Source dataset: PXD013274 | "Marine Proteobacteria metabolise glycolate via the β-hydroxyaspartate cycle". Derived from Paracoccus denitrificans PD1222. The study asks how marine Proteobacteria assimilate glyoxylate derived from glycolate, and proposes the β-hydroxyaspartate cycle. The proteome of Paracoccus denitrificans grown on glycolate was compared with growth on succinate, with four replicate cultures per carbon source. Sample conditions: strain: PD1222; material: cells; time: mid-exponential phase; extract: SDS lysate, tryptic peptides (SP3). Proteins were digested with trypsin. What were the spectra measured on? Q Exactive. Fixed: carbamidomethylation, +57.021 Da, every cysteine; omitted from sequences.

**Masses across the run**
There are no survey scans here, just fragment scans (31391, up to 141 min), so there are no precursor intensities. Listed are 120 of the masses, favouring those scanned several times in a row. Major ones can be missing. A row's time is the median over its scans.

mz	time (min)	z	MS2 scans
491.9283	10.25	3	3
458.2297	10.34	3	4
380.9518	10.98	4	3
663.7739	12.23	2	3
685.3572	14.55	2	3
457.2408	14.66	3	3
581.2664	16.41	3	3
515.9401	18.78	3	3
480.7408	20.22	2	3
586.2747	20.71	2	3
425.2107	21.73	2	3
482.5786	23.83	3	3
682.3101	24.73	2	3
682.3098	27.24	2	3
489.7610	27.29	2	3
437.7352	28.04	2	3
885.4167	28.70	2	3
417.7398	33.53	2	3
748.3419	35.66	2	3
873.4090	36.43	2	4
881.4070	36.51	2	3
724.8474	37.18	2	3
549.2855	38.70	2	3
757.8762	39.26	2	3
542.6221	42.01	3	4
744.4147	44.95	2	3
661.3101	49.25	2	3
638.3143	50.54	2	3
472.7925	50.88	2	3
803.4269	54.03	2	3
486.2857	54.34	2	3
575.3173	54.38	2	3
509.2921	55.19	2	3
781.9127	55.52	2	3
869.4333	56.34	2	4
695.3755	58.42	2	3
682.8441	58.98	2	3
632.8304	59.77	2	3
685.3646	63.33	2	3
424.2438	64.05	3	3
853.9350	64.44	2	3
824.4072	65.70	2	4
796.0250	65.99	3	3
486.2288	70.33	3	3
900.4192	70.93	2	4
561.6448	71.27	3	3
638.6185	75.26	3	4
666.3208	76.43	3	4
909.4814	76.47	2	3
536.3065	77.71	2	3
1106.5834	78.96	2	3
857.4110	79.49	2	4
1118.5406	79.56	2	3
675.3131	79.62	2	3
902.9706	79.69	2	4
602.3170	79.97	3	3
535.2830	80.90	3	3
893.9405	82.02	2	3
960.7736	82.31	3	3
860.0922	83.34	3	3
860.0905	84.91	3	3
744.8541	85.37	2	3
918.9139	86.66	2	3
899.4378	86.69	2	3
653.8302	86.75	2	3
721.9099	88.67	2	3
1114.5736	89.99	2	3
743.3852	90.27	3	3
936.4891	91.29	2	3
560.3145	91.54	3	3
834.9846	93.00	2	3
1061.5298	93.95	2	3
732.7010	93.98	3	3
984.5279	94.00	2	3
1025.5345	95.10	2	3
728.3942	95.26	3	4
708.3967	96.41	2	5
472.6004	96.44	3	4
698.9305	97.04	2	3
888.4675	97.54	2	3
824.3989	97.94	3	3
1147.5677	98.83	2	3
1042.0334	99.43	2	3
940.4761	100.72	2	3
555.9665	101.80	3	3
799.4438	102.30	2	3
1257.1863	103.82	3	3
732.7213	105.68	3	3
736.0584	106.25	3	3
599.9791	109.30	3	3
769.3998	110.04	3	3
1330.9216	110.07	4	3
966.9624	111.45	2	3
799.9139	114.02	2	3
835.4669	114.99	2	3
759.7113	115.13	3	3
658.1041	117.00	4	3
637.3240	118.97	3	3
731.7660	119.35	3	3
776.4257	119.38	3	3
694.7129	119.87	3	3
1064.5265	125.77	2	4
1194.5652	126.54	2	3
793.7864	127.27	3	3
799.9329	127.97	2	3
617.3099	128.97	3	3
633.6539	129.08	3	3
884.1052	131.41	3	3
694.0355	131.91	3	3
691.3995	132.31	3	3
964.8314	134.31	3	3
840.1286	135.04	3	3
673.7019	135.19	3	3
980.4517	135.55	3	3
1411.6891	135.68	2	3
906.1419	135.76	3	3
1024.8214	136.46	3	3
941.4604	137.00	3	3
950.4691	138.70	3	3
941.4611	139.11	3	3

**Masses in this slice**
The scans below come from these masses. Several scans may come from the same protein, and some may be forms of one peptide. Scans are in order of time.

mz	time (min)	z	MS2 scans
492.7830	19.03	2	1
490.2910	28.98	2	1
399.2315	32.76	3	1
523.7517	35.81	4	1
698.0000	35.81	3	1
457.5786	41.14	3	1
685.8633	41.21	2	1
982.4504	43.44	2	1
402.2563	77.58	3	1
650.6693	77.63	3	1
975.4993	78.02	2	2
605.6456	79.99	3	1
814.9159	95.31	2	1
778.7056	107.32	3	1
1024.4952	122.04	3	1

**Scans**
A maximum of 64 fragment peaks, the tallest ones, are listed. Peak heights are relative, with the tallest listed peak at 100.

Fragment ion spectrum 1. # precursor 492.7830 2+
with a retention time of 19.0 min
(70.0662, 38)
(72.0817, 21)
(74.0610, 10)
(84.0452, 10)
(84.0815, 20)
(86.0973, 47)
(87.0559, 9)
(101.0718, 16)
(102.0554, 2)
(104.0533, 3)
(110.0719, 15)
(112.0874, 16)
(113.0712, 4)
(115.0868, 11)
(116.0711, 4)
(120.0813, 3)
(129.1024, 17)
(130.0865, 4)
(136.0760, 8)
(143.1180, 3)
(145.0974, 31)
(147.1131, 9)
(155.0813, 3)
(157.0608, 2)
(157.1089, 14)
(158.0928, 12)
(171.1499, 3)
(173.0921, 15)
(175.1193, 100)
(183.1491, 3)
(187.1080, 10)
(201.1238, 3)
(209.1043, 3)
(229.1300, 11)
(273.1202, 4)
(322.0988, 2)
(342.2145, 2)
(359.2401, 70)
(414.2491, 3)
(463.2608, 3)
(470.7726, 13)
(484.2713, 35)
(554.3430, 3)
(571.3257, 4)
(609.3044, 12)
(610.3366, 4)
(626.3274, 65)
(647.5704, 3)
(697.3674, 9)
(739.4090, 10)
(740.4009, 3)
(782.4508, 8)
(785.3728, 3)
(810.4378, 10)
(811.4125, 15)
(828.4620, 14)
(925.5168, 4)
Fragment ions: 175.1193 [y1], 359.2401 [y3], 571.3257 [y5], 828.4620 [y8], 414.2491 [b4], 626.3274 [b6], 739.4090 [b7], 810.4378 [b8], 157.1089 [y1-H2O], 158.0928 [y1-NH3], 229.1300 [y2-NH3], 342.2145 [y3-NH3], 609.3044 [b6-NH3], 782.4508 [a8], 484.2713 [precursor-NH3^2], 201.1238 [int. VT], 70.0662 [immonium P], 72.0817 [immonium V], 74.0610 [immonium T], 86.0973 [immonium L/I], 112.0874 [immonium R-NH3]
Leading candidate: RGVTPDIAR
Chance of being right: 0.65
Alternatives: RGVTPDLAR (confidence 0.35)
The sequence fits with Ile and with Leu.

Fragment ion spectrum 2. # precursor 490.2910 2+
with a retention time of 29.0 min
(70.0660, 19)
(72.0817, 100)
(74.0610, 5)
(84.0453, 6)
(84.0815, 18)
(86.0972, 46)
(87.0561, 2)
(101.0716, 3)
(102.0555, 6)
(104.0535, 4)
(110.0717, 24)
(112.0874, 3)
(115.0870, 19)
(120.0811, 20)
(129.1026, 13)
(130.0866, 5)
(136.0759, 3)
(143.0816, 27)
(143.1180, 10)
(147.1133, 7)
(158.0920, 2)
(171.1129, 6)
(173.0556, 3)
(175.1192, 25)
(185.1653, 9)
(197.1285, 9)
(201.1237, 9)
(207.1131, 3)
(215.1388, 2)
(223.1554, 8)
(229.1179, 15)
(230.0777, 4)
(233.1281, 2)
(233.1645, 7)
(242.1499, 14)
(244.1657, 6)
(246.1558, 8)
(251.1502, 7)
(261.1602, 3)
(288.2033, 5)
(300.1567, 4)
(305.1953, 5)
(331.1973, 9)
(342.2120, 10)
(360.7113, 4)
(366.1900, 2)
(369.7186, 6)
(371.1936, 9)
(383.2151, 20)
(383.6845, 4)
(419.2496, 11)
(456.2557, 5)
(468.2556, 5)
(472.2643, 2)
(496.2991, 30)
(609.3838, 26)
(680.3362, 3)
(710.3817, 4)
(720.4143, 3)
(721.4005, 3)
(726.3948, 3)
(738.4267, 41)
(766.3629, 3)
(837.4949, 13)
Fragment ions: 175.1192 [y1], 246.1558 [y2], 383.2151 [y3], 496.2991 [y4], 609.3838 [y5], 305.1953 [y5^2], 738.4267 [y6], 369.7186 [y6^2], 837.4949 [y7], 419.2496 [y7^2], 143.0816 [b2], 242.1499 [b3], 371.1936 [b4], 158.0920 [y1-NH3], 366.1900 [y3-NH3], 720.4143 [y6-H2O], 721.4005 [y6-NH3], 360.7113 [y6-H2O^2], 115.0870 [a2], 143.1180 [int. AV-CO], 171.1129 [int. AV], 201.1237 [int. VE-CO], 223.1554 [int. LH-CO], 229.1179 [int. VE], 251.1502 [int. LH], 300.1567 [int. AVE], 72.0817 [immonium V], 84.0453 [immonium E-H2O], 86.0972 [immonium L/I], 102.0555 [immonium E], 110.0717 [immonium H], 112.0874 [immonium R-NH3]
Leading candidate: AAVEILHAR
Chance of being right: 0.90

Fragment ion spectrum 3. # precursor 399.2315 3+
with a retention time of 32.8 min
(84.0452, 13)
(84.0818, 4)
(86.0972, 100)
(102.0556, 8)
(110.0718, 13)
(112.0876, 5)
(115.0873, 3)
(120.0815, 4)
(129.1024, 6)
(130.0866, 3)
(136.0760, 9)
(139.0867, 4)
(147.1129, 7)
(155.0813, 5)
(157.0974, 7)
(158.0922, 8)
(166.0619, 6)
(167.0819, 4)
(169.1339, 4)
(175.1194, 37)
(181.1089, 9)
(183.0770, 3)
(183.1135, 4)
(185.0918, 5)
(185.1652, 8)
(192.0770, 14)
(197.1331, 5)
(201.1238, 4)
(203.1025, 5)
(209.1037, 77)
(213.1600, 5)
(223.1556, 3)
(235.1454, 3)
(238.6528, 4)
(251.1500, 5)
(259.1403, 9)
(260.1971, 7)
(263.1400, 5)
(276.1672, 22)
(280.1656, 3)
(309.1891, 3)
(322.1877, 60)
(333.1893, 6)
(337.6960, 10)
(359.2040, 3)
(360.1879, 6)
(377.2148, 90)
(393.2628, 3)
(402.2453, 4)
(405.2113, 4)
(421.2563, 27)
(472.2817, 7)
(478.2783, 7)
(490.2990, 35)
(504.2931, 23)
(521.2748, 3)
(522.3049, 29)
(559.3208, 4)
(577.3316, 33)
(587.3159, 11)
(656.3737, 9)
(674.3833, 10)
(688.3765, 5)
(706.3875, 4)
Fragment ions: 175.1194 [y1], 276.1672 [y2], 377.2148 [y3], 490.2990 [y4], 577.3316 [y5], 674.3833 [y6], 337.6960 [y6^2], 209.1037 [b2], 322.1877 [b3], 421.2563 [b4], 522.3049 [b5], 706.3875 [b7], 158.0922 [y1-NH3], 259.1403 [y2-NH3], 359.2040 [y3-H2O], 360.1879 [y3-NH3], 559.3208 [y5-H2O], 280.1656 [y5-H2O^2], 656.3737 [y6-H2O], 504.2931 [b5-H2O], 688.3765 [b7-H2O], 181.1089 [a2], 393.2628 [a4], 157.0974 [int. PS-CO], 167.0819 [int. PS-H2O], 183.1135 [int. VT-H2O], 185.0918 [int. PS], 185.1652 [int. IV-CO], 201.1238 [int. VT], 203.1025 [int. TT], 213.1600 [int. IV], 223.1556 [int. HI-CO], 251.1500 [int. HI], 86.0972 [immonium L/I], 110.0718 [immonium H], 112.0876 [immonium R-NH3]
Leading candidate: AHIVTPSITTR
Chance of being right: 0.99

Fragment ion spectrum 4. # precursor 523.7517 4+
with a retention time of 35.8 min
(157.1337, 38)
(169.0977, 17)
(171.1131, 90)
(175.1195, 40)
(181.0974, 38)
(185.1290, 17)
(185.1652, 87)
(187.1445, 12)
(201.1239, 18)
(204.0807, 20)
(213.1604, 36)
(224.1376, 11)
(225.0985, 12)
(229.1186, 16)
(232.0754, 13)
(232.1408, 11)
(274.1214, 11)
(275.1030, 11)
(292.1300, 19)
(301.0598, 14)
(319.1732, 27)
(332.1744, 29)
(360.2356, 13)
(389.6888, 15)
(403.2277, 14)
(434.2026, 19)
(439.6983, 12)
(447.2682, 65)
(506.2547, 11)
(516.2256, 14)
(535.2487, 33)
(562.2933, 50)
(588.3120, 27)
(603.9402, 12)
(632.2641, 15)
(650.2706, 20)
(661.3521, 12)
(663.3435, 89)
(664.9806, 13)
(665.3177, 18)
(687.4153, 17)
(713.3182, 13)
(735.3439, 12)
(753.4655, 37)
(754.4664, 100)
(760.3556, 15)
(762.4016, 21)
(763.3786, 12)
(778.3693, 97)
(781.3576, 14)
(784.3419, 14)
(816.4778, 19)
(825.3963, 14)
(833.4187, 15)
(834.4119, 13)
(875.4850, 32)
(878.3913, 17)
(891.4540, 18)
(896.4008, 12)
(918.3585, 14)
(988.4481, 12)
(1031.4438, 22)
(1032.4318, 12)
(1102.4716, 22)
Fragment ions: 360.2356 [y3], 447.2682 [y4], 224.1376 [y4^2], 562.2933 [y5], 663.3435 [y6], 332.1744 [y6^2], 778.3693 [y7], 389.6888 [y7^2], 891.4540 [y8], 664.9806 [y18^3], 171.1131 [b2], 760.3556 [y7-H2O], 988.4481 [y18-NH3^2], 535.2487 [b10-H2O^2], 665.3177 [y18^3+i]
Leading candidate: VALCSHSQFGNLDTDSGRK
Chance of being right: 0.99

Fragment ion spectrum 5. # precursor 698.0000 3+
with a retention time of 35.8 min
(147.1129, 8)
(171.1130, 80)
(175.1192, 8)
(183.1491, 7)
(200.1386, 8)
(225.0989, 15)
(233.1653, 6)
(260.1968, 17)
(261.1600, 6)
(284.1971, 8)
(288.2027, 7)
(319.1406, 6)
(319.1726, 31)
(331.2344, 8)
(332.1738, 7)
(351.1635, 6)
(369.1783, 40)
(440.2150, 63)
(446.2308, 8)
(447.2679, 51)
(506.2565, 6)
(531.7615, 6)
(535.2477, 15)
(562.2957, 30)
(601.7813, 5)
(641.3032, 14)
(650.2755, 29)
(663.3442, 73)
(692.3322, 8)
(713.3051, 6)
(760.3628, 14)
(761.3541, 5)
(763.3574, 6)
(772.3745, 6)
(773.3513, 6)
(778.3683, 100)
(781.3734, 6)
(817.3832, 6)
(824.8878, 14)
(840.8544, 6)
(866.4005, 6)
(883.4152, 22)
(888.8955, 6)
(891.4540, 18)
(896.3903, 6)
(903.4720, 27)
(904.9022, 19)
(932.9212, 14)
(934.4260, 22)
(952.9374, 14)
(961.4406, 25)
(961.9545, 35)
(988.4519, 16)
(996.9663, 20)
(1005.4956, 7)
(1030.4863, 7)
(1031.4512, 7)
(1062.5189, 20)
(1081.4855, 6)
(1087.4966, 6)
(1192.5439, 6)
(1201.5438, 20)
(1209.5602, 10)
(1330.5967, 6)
The same neutral mass as scan 4, at another charge and at about the same time. Shared peaks include scan 4's b2, y4, y5, y6, y6^2, y7 and y8.
Fragment ions: 147.1129 [y1], 447.2679 [y4], 562.2957 [y5], 663.3442 [y6], 332.1738 [y6^2], 778.3683 [y7], 891.4540 [y8], 446.2308 [y8^2], 1005.4956 [y9], 1062.5189 [y10], 531.7615 [y10^2], 781.3734 [y14^2], 824.8878 [y15^2], 904.9022 [y16^2], 961.4406 [y17^2], 641.3032 [y17^3], 996.9663 [y18^2], 171.1130 [b2], 284.1971 [b3], 883.4152 [b8], 1030.4863 [b9], 1087.4966 [b10], 1201.5438 [b11], 760.3628 [y7-H2O], 772.3745 [y14-H2O^2], 896.3903 [y16-NH3^2], 952.9374 [y17-NH3^2], 369.1783 [b7-H2O^2], 535.2477 [b10-H2O^2], 692.3322 [precursor-NH3^3], 225.0989 [int. SH], 319.1406 [int. FGN]
Leading candidate: VALCSHSQFGNLDTDSGRK
Chance of being right: 0.99

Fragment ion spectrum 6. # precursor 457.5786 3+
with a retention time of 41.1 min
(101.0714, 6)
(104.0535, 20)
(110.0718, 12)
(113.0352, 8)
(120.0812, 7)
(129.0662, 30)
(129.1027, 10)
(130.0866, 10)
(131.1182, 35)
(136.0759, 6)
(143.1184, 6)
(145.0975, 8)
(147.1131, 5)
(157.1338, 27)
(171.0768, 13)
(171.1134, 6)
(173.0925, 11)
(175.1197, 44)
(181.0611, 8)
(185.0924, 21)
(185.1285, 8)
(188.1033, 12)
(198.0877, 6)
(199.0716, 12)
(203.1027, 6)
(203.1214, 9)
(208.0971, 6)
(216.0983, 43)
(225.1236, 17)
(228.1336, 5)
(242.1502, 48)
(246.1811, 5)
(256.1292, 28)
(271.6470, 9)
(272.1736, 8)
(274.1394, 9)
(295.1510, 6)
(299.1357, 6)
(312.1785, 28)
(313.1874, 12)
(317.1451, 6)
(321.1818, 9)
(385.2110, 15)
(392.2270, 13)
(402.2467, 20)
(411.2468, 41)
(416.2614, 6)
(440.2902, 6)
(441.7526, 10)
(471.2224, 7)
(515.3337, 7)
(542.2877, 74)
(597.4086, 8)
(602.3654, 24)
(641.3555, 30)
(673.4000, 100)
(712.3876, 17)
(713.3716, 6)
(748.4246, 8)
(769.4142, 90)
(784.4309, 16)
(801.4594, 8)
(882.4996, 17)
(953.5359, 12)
Fragment ions: 175.1197 [y1], 312.1785 [y2], 411.2468 [y3], 542.2877 [y4], 271.6470 [y4^2], 641.3555 [y5], 321.1818 [y5^2], 712.3876 [y6], 769.4142 [y7], 385.2110 [y7^2], 882.4996 [y8], 441.7526 [y8^2], 953.5359 [y9], 216.0983 [b2], 317.1451 [b3], 295.1510 [y2-NH3], 198.0877 [b2-H2O], 199.0716 [b2-NH3], 299.1357 [b3-H2O], 471.2224 [b5-H2O], 188.1033 [a2], 101.0714 [int. GA-CO], 129.0662 [int. GA], 143.1184 [int. IG-CO], 145.0975 [int. TA-CO], 157.1338 [int. AI-CO], 171.1134 [int. IG], 173.0925 [int. TA], 185.0924 [int. TT-H2O], 185.1285 [int. AI], 203.1027 [int. TT], 228.1336 [int. GAV], 256.1292 [int. TTA-H2O], 274.1394 [int. TTA], 104.0535 [immonium M], 110.0718 [immonium H]
Leading candidate: TNTTAIGAVMVHR
Chance of being right: 0.99
Probable co-eluting peptide: LQASLGGIR/2 at m/z 457.77, with 242.1502 [b2], 313.1874 [b3], 402.2467 [y4], 515.3337 [y5], 602.3654 [y6], 673.4000 [y7], 801.4594 [y8]

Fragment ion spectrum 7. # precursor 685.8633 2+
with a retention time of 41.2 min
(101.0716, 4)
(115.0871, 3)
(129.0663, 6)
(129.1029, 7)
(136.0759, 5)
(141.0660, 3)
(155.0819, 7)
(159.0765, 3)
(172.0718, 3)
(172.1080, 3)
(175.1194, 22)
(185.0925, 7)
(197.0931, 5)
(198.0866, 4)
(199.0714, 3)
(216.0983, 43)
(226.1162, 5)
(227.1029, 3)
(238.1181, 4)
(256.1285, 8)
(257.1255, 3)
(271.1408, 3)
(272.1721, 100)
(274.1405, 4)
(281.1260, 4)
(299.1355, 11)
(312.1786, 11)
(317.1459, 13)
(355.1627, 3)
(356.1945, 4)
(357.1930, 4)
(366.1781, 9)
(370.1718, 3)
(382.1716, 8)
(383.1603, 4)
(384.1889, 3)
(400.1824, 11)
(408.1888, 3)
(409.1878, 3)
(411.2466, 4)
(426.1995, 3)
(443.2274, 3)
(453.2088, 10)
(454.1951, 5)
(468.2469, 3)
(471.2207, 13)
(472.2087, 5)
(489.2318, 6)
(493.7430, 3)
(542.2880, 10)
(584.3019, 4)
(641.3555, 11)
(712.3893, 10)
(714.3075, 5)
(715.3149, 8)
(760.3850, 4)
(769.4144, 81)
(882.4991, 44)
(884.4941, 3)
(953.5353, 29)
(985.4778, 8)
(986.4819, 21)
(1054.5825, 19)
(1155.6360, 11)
Same neutral mass as scan 6, in a different charge state and at about the same time. Recurring here: scan 6's y2, y3, y4, y5, y6, y7, y8 and y9.
Fragment ions: 175.1194 [y1], 312.1786 [y2], 411.2466 [y3], 542.2880 [y4], 641.3555 [y5], 712.3893 [y6], 769.4144 [y7], 882.4991 [y8], 953.5353 [y9], 1054.5825 [y10], 1155.6360 [y11], 216.0983 [b2], 317.1459 [b3], 489.2318 [b5], 198.0866 [b2-H2O], 199.0714 [b2-NH3], 299.1355 [b3-H2O], 400.1824 [b4-H2O], 471.2207 [b5-H2O], 472.2087 [b5-NH3], 584.3019 [b6-H2O], 101.0716 [int. GA-CO], 129.0663 [int. GA], 256.1285 [int. TTA-H2O], 274.1405 [int. TTA]
Leading candidate: TNTTAIGAVMVHR
Chance of being right: 0.99

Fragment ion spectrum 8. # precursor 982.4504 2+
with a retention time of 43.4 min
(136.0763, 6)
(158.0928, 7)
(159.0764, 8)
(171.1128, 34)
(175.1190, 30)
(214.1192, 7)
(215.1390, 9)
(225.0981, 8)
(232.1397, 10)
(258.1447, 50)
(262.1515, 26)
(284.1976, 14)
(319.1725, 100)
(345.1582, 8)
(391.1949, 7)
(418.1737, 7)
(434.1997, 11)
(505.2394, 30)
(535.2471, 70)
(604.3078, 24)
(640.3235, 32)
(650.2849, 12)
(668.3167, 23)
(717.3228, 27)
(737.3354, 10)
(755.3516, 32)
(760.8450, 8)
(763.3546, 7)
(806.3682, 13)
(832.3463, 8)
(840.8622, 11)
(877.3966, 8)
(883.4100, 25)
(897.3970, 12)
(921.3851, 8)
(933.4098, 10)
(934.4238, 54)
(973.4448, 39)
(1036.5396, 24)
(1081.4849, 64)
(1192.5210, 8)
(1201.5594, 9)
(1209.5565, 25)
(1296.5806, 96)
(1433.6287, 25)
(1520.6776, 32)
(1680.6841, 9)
Compared with scan 4, the neutral mass is about 128.09 Da lighter. Shared peaks include scan 4's b2. Shifted by that mass: that scan's y3 to 232.1397 (y2 here), y4 to 319.1725 (y3 here), y5 to 434.1997 (y4 here), y6 to 535.2471 (y5 here), y7 to 650.2849 (y6 here).
Fragment ions: 175.1190 [y1], 232.1397 [y2], 319.1725 [y3], 434.1997 [y4], 535.2471 [y5], 650.2849 [y6], 763.3546 [y7], 877.3966 [y8], 934.4238 [y9], 1081.4849 [y10], 1209.5565 [y11], 1296.5806 [y12], 1433.6287 [y13], 717.3228 [y13^2], 1520.6776 [y14], 760.8450 [y14^2], 1680.6841 [y15], 840.8622 [y15^2], 897.3970 [y16^2], 171.1128 [b2], 284.1976 [b3], 668.3167 [b6], 755.3516 [b7], 883.4100 [b8], 1201.5594 [b11], 158.0928 [y1-NH3], 1192.5210 [y11-NH3], 832.3463 [y15-NH3^2], 737.3354 [b7-H2O], 640.3235 [a6], 973.4448 [precursor-H2O^2], 225.0981 [int. SH], 345.1582 [int. ALC]
Leading candidate: VALCSHSQFGNLDTDSGR
Chance of being right: 0.99

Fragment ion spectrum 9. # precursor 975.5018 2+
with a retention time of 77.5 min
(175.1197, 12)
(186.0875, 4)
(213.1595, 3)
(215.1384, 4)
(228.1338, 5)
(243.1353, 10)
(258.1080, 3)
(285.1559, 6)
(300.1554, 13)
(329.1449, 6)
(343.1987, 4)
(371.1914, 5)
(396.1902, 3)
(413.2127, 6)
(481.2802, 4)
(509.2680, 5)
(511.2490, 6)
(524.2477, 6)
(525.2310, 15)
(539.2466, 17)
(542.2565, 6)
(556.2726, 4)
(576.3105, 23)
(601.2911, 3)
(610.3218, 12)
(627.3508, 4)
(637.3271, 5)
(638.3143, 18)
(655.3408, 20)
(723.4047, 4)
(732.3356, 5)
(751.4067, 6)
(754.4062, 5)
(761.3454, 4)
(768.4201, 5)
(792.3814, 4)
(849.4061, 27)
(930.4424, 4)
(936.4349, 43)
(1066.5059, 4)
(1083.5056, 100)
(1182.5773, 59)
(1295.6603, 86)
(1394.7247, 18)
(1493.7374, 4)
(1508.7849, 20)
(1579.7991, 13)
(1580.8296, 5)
Fragment ions: 175.1197 [y1], 576.3105 [y6], 792.3814 [y8], 849.4061 [y9], 936.4349 [y10], 1083.5056 [y11], 542.2565 [y11^2], 1182.5773 [y12], 1295.6603 [y13], 1394.7247 [y14], 1508.7849 [y15], 1579.7991 [y16], 243.1353 [b2], 300.1554 [b3], 371.1914 [b4], 556.2726 [b6], 655.3408 [b7], 768.4201 [b8], 539.2466 [b6-NH3], 637.3271 [b7-H2O], 638.3143 [b7-NH3], 751.4067 [b8-NH3], 215.1384 [a2], 343.1987 [a4], 186.0875 [int. AN], 213.1595 [int. VL], 258.1080 [int. EGA], 285.1559 [int. ANV], 329.1449 [int. EGAA]
Leading candidate: IEGAANVLVFSGTDSASGVR
Chance of being right: 0.99

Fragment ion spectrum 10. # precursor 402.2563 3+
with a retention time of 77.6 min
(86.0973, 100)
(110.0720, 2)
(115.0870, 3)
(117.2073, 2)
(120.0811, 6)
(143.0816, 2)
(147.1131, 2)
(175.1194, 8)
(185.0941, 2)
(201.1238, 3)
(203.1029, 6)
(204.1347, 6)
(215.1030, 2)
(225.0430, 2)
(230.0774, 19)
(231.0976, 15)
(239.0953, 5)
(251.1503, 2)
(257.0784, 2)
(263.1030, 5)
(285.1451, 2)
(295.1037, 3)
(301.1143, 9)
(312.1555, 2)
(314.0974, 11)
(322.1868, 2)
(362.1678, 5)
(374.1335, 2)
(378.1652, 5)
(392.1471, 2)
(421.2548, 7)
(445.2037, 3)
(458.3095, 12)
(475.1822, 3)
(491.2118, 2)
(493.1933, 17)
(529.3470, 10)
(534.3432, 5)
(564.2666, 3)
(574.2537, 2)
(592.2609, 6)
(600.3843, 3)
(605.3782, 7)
Fragment ions: 175.1194 [y1], 458.3095 [y4], 529.3470 [y5], 600.3843 [y6], 251.1503 [b2], 322.1868 [b3], 421.2548 [b4], 534.3432 [b5], 605.3782 [b6], 115.0870 [int. AA-CO], 143.0816 [int. AA], 86.0973 [immonium L/I], 110.0720 [immonium H]
Leading candidate: HLAVLAAAGLIR
Chance of being right: 0.99

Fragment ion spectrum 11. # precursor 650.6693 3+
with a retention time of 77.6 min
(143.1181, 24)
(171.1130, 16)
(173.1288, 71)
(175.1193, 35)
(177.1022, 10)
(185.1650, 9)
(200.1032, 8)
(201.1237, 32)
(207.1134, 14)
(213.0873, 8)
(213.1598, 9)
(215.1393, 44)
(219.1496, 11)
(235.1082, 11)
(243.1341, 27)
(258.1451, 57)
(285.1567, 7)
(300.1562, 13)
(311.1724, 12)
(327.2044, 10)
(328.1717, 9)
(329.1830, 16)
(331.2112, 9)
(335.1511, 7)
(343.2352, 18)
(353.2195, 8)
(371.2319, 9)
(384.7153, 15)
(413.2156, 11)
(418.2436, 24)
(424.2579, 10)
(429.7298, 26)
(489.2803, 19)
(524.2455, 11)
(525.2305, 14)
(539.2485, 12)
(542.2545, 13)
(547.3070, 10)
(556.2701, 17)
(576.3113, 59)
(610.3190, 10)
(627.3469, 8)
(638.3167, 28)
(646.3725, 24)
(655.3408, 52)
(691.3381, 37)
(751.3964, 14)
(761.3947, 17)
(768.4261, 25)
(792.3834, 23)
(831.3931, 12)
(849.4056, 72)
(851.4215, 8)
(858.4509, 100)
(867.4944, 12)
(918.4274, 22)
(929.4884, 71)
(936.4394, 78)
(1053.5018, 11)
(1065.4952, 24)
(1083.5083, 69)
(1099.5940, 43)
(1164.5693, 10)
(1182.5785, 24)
The same neutral mass as scan 9, at another charge and at about the same time. The peaks in common include that scan's y1, y6, y8, y9, y10, y11, y11^2 and y12.
Fragment ions: 175.1193 [y1], 331.2112 [y3], 418.2436 [y4], 489.2803 [y5], 576.3113 [y6], 691.3381 [y7], 792.3834 [y8], 849.4056 [y9], 936.4394 [y10], 1083.5083 [y11], 542.2545 [y11^2], 1182.5785 [y12], 243.1341 [b2], 300.1562 [b3], 556.2701 [b6], 655.3408 [b7], 768.4261 [b8], 867.4944 [b9], 831.3931 [y9-H2O], 918.4274 [y10-H2O], 1065.4952 [y11-H2O], 1164.5693 [y12-H2O], 539.2485 [b6-NH3], 638.3167 [b7-NH3], 751.3964 [b8-NH3], 215.1393 [a2], 627.3469 [a7], 185.1650 [int. VL-CO], 200.1032 [int. GAA], 207.1134 [int. FS-CO], 213.1598 [int. VL], 235.1082 [int. FS], 285.1567 [int. ANV], 327.2044 [int. NVL]
Leading candidate: IEGAANVLVFSGTDSASGVR
Chance of being right: 0.99
Probable co-eluting peptide: SIGIAPDVLVCR/2 at m/z 650.36, with 201.1237 [b2], 258.1451 [b3], 335.1511 [y2], 371.2319 [b4], 547.3070 [y4], 646.3725 [y5], 761.3947 [y6], 858.4509 [y7], 929.4884 [y8], 1099.5940 [y10]

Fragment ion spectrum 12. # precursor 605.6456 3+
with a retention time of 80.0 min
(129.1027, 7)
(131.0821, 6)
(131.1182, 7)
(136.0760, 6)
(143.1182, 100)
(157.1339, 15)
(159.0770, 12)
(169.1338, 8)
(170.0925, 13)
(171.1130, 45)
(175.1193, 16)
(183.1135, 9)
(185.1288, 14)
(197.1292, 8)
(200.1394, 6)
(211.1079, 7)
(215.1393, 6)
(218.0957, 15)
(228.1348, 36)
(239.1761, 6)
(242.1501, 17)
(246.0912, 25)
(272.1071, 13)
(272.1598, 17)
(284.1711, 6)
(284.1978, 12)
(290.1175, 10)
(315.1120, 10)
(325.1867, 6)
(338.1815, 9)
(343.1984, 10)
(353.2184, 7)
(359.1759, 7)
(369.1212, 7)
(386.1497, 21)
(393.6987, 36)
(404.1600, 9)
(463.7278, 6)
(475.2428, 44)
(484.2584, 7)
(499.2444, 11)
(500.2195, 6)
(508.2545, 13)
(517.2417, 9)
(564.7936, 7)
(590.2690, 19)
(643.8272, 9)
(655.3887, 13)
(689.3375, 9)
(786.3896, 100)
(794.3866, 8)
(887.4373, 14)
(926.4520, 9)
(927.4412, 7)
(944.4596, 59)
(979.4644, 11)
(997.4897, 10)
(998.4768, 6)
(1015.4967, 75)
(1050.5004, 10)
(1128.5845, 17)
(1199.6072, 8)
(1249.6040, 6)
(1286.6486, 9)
Fragment ions: 175.1193 [y1], 338.1815 [y2], 475.2428 [y3], 590.2690 [y4], 689.3375 [y5], 786.3896 [y6], 393.6987 [y6^2], 887.4373 [y7], 944.4596 [y8], 1015.4967 [y9], 508.2545 [y9^2], 1128.5845 [y10], 564.7936 [y10^2], 1199.6072 [y11], 1286.6486 [y12], 643.8272 [y12^2], 171.1130 [b2], 284.1978 [b3], 926.4520 [y8-H2O], 927.4412 [y8-NH3], 463.7278 [y8-H2O^2], 997.4897 [y9-H2O], 998.4768 [y9-NH3], 499.2444 [y9-H2O^2], 143.1182 [a2], 131.0821 [int. SA-CO], 157.1339 [int. AI-CO], 159.0770 [int. SA], 169.1338 [int. PV-CO], 185.1288 [int. AI], 197.1292 [int. PV], 200.1394 [int. LN-CO], 218.0957 [int. NM-CO], 228.1348 [int. LN], 242.1501 [int. IAG], 246.0912 [int. NM], 272.1071 [int. MSA-H2O], 272.1598 [int. SAI], 290.1175 [int. MSA], 343.1984 [int. SAIA], 359.1759 [int. LNM], 404.1600 [int. NMSA], 136.0760 [immonium Y]
Leading candidate: GLLNMSAIAGTPVDHYR
Chance of being right: 0.99

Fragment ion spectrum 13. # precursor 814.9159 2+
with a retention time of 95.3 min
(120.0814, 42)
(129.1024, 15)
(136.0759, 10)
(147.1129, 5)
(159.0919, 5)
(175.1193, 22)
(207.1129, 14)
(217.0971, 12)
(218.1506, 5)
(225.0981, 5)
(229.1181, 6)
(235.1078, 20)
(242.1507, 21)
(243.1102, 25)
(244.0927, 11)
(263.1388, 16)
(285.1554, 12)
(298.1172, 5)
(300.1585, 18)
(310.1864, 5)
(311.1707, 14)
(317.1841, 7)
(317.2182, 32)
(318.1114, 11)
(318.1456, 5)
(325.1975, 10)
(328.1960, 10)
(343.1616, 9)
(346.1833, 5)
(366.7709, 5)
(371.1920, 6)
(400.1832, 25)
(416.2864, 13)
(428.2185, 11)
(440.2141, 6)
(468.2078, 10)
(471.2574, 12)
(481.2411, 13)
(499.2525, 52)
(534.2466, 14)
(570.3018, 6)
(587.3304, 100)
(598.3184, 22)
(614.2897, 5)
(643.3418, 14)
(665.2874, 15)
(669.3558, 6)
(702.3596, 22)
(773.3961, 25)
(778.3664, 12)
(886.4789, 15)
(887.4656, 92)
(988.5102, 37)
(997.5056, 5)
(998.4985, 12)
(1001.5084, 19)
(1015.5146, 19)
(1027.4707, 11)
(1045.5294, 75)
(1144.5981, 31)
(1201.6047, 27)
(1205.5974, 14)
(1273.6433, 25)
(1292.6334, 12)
Fragment ions: 175.1193 [y1], 346.1833 [y3], 534.2466 [y5], 665.2874 [y6], 778.3664 [y7], 988.5102 [y9], 1045.5294 [y10], 1144.5981 [y11], 1273.6433 [y12], 243.1102 [b3], 225.0981 [b3-H2O], 468.2078 [b5-NH3], 285.1554 [int. NGL], 300.1585 [int. GLE]
Leading candidate: ANGLEVGPILMGMGNR
Chance of being right: 0.99

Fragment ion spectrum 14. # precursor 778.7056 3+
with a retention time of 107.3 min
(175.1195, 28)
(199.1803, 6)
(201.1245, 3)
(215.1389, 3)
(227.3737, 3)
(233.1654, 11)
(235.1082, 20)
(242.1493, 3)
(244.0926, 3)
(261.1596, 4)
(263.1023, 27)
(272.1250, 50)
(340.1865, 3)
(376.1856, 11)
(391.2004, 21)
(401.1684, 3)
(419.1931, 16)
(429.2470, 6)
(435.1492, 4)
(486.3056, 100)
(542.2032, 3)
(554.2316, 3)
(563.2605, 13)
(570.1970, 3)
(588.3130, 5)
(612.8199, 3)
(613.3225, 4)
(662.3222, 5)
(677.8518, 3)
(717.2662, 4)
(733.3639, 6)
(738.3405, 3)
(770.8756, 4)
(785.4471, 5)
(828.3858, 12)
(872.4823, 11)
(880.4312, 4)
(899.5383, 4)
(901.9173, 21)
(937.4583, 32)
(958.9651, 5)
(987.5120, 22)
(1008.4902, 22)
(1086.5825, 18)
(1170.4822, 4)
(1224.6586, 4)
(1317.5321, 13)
Fragment ions: 175.1195 [y1], 486.3056 [y4], 785.4471 [y7], 872.4823 [y8], 987.5120 [y9], 1086.5825 [y10], 677.8518 [y12^2], 770.8756 [y14^2], 828.3858 [y15^2], 901.9173 [y16^2], 272.1250 [b3], 419.1931 [b4], 733.3639 [y13-H2O^2], 391.2004 [a4], 215.1389 [int. TI], 233.1654 [int. FI-CO], 235.1082 [int. DF-CO], 261.1596 [int. FI], 263.1023 [int. DF], 376.1856 [int. DFI]
Leading candidate: GVDFIFDGEMHVDSALDPTIR
Chance of being right: 0.99

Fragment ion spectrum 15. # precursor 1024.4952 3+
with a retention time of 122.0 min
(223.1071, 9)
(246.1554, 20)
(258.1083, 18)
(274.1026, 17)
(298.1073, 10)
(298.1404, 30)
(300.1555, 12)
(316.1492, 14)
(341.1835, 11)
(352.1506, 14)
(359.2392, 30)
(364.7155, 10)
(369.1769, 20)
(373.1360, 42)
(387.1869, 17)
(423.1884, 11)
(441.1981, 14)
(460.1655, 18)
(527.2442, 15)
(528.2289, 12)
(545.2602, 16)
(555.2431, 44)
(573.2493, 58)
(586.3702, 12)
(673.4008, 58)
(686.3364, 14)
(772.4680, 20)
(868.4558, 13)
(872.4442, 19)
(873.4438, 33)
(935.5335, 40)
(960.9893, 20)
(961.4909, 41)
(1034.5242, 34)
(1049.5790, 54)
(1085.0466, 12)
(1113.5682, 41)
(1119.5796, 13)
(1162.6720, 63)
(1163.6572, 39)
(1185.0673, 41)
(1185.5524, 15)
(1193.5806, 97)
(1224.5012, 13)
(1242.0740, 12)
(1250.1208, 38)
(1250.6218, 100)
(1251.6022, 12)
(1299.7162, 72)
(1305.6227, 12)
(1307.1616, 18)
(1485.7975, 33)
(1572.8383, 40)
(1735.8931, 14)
Fragment ions: 246.1554 [y2], 359.2392 [y3], 586.3702 [y5], 673.4008 [y6], 772.4680 [y7], 935.5335 [y8], 1049.5790 [y9], 1162.6720 [y10], 1299.7162 [y11], 1485.7975 [y12], 1572.8383 [y13], 1735.8931 [y14], 868.4558 [y14^2], 960.9893 [y16^2], 1034.5242 [y17^2], 1085.0466 [y18^2], 1113.5682 [y19^2], 1193.5806 [y20^2], 1250.1208 [y21^2], 258.1083 [b3], 373.1360 [b4], 460.1655 [b5], 573.2493 [b6], 686.3364 [b7], 1185.0673 [y20-NH3^2], 555.2431 [b6-H2O], 545.2602 [a6], 274.1026 [int. ADS], 298.1404 [int. DSL-H2O], 316.1492 [int. DSL], 387.1869 [int. ADSL], 961.4909 [y16^2+i], 1250.6218 [y21^2+i]
Leading candidate: GEADSLICGTFGQYSWHLNYVSQVLAR
Chance of being right: 0.99

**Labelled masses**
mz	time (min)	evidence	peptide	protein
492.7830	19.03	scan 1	RGVTPDIAR (I or L uncertain)	Malate dehydrogenase (Oxaloacetate-decarboxylating) (NADP(+))., Phosphate acetyltransferase (A1B472)
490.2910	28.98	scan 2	AAVEILHAR	Malate dehydrogenase (Oxaloacetate-decarboxylating) (NADP(+))., Phosphate acetyltransferase (A1B472)
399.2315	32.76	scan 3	AHIVTPSITTR	Malate dehydrogenase (Oxaloacetate-decarboxylating) (NADP(+))., Phosphate acetyltransferase (A1B472)
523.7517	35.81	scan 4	VALCSHSQFGNLDTDSGRK	Malate dehydrogenase (Oxaloacetate-decarboxylating) (NADP(+))., Phosphate acetyltransferase (A1B472)
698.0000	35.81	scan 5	VALCSHSQFGNLDTDSGRK	Malate dehydrogenase (Oxaloacetate-decarboxylating) (NADP(+))., Phosphate acetyltransferase (A1B472)
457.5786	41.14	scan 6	TNTTAIGAVMVHR	Malate dehydrogenase (Oxaloacetate-decarboxylating) (NADP(+))., Phosphate acetyltransferase (A1B472)
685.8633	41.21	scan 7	TNTTAIGAVMVHR	Malate dehydrogenase (Oxaloacetate-decarboxylating) (NADP(+))., Phosphate acetyltransferase (A1B472)
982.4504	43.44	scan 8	VALCSHSQFGNLDTDSGR	Malate dehydrogenase (Oxaloacetate-decarboxylating) (NADP(+))., Phosphate acetyltransferase (A1B472)
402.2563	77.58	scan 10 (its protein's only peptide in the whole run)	HLAVLAAAGLIR	Transcriptional regulator, ArsR family (A1B621) (rests on one peptide)
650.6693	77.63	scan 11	IEGAANVLVFSGTDSASGVR	Malate dehydrogenase (Oxaloacetate-decarboxylating) (NADP(+))., Phosphate acetyltransferase (A1B472)
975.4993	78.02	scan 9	IEGAANVLVFSGTDSASGVR	Malate dehydrogenase (Oxaloacetate-decarboxylating) (NADP(+))., Phosphate acetyltransferase (A1B472)
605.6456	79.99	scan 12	GLLNMSAIAGTPVDHYR	Malate dehydrogenase (Oxaloacetate-decarboxylating) (NADP(+))., Phosphate acetyltransferase (A1B472)
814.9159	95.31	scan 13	ANGLEVGPILMGMGNR	Malate dehydrogenase (Oxaloacetate-decarboxylating) (NADP(+))., Phosphate acetyltransferase (A1B472)
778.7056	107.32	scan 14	GVDFIFDGEMHVDSALDPTIR	Malate dehydrogenase (Oxaloacetate-decarboxylating) (NADP(+))., Phosphate acetyltransferase (A1B472)
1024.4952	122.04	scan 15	GEADSLICGTFGQYSWHLNYVSQVLAR	Malate dehydrogenase (Oxaloacetate-decarboxylating) (NADP(+))., Phosphate acetyltransferase (A1B472)

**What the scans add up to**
- Scans 1, 2, 3, 4, 5, 6, 7, 8, 9, 11, 12, 13, 14 and 15: 11 peptides of Malate dehydrogenase (Oxaloacetate-decarboxylating) (NADP(+))., Phosphate acetyltransferase (Pden_2224, A1B472). These scans cover residues 524-532, 537-576, 631-649, 652-681, 690-709 and 716-759 of its 759 residues.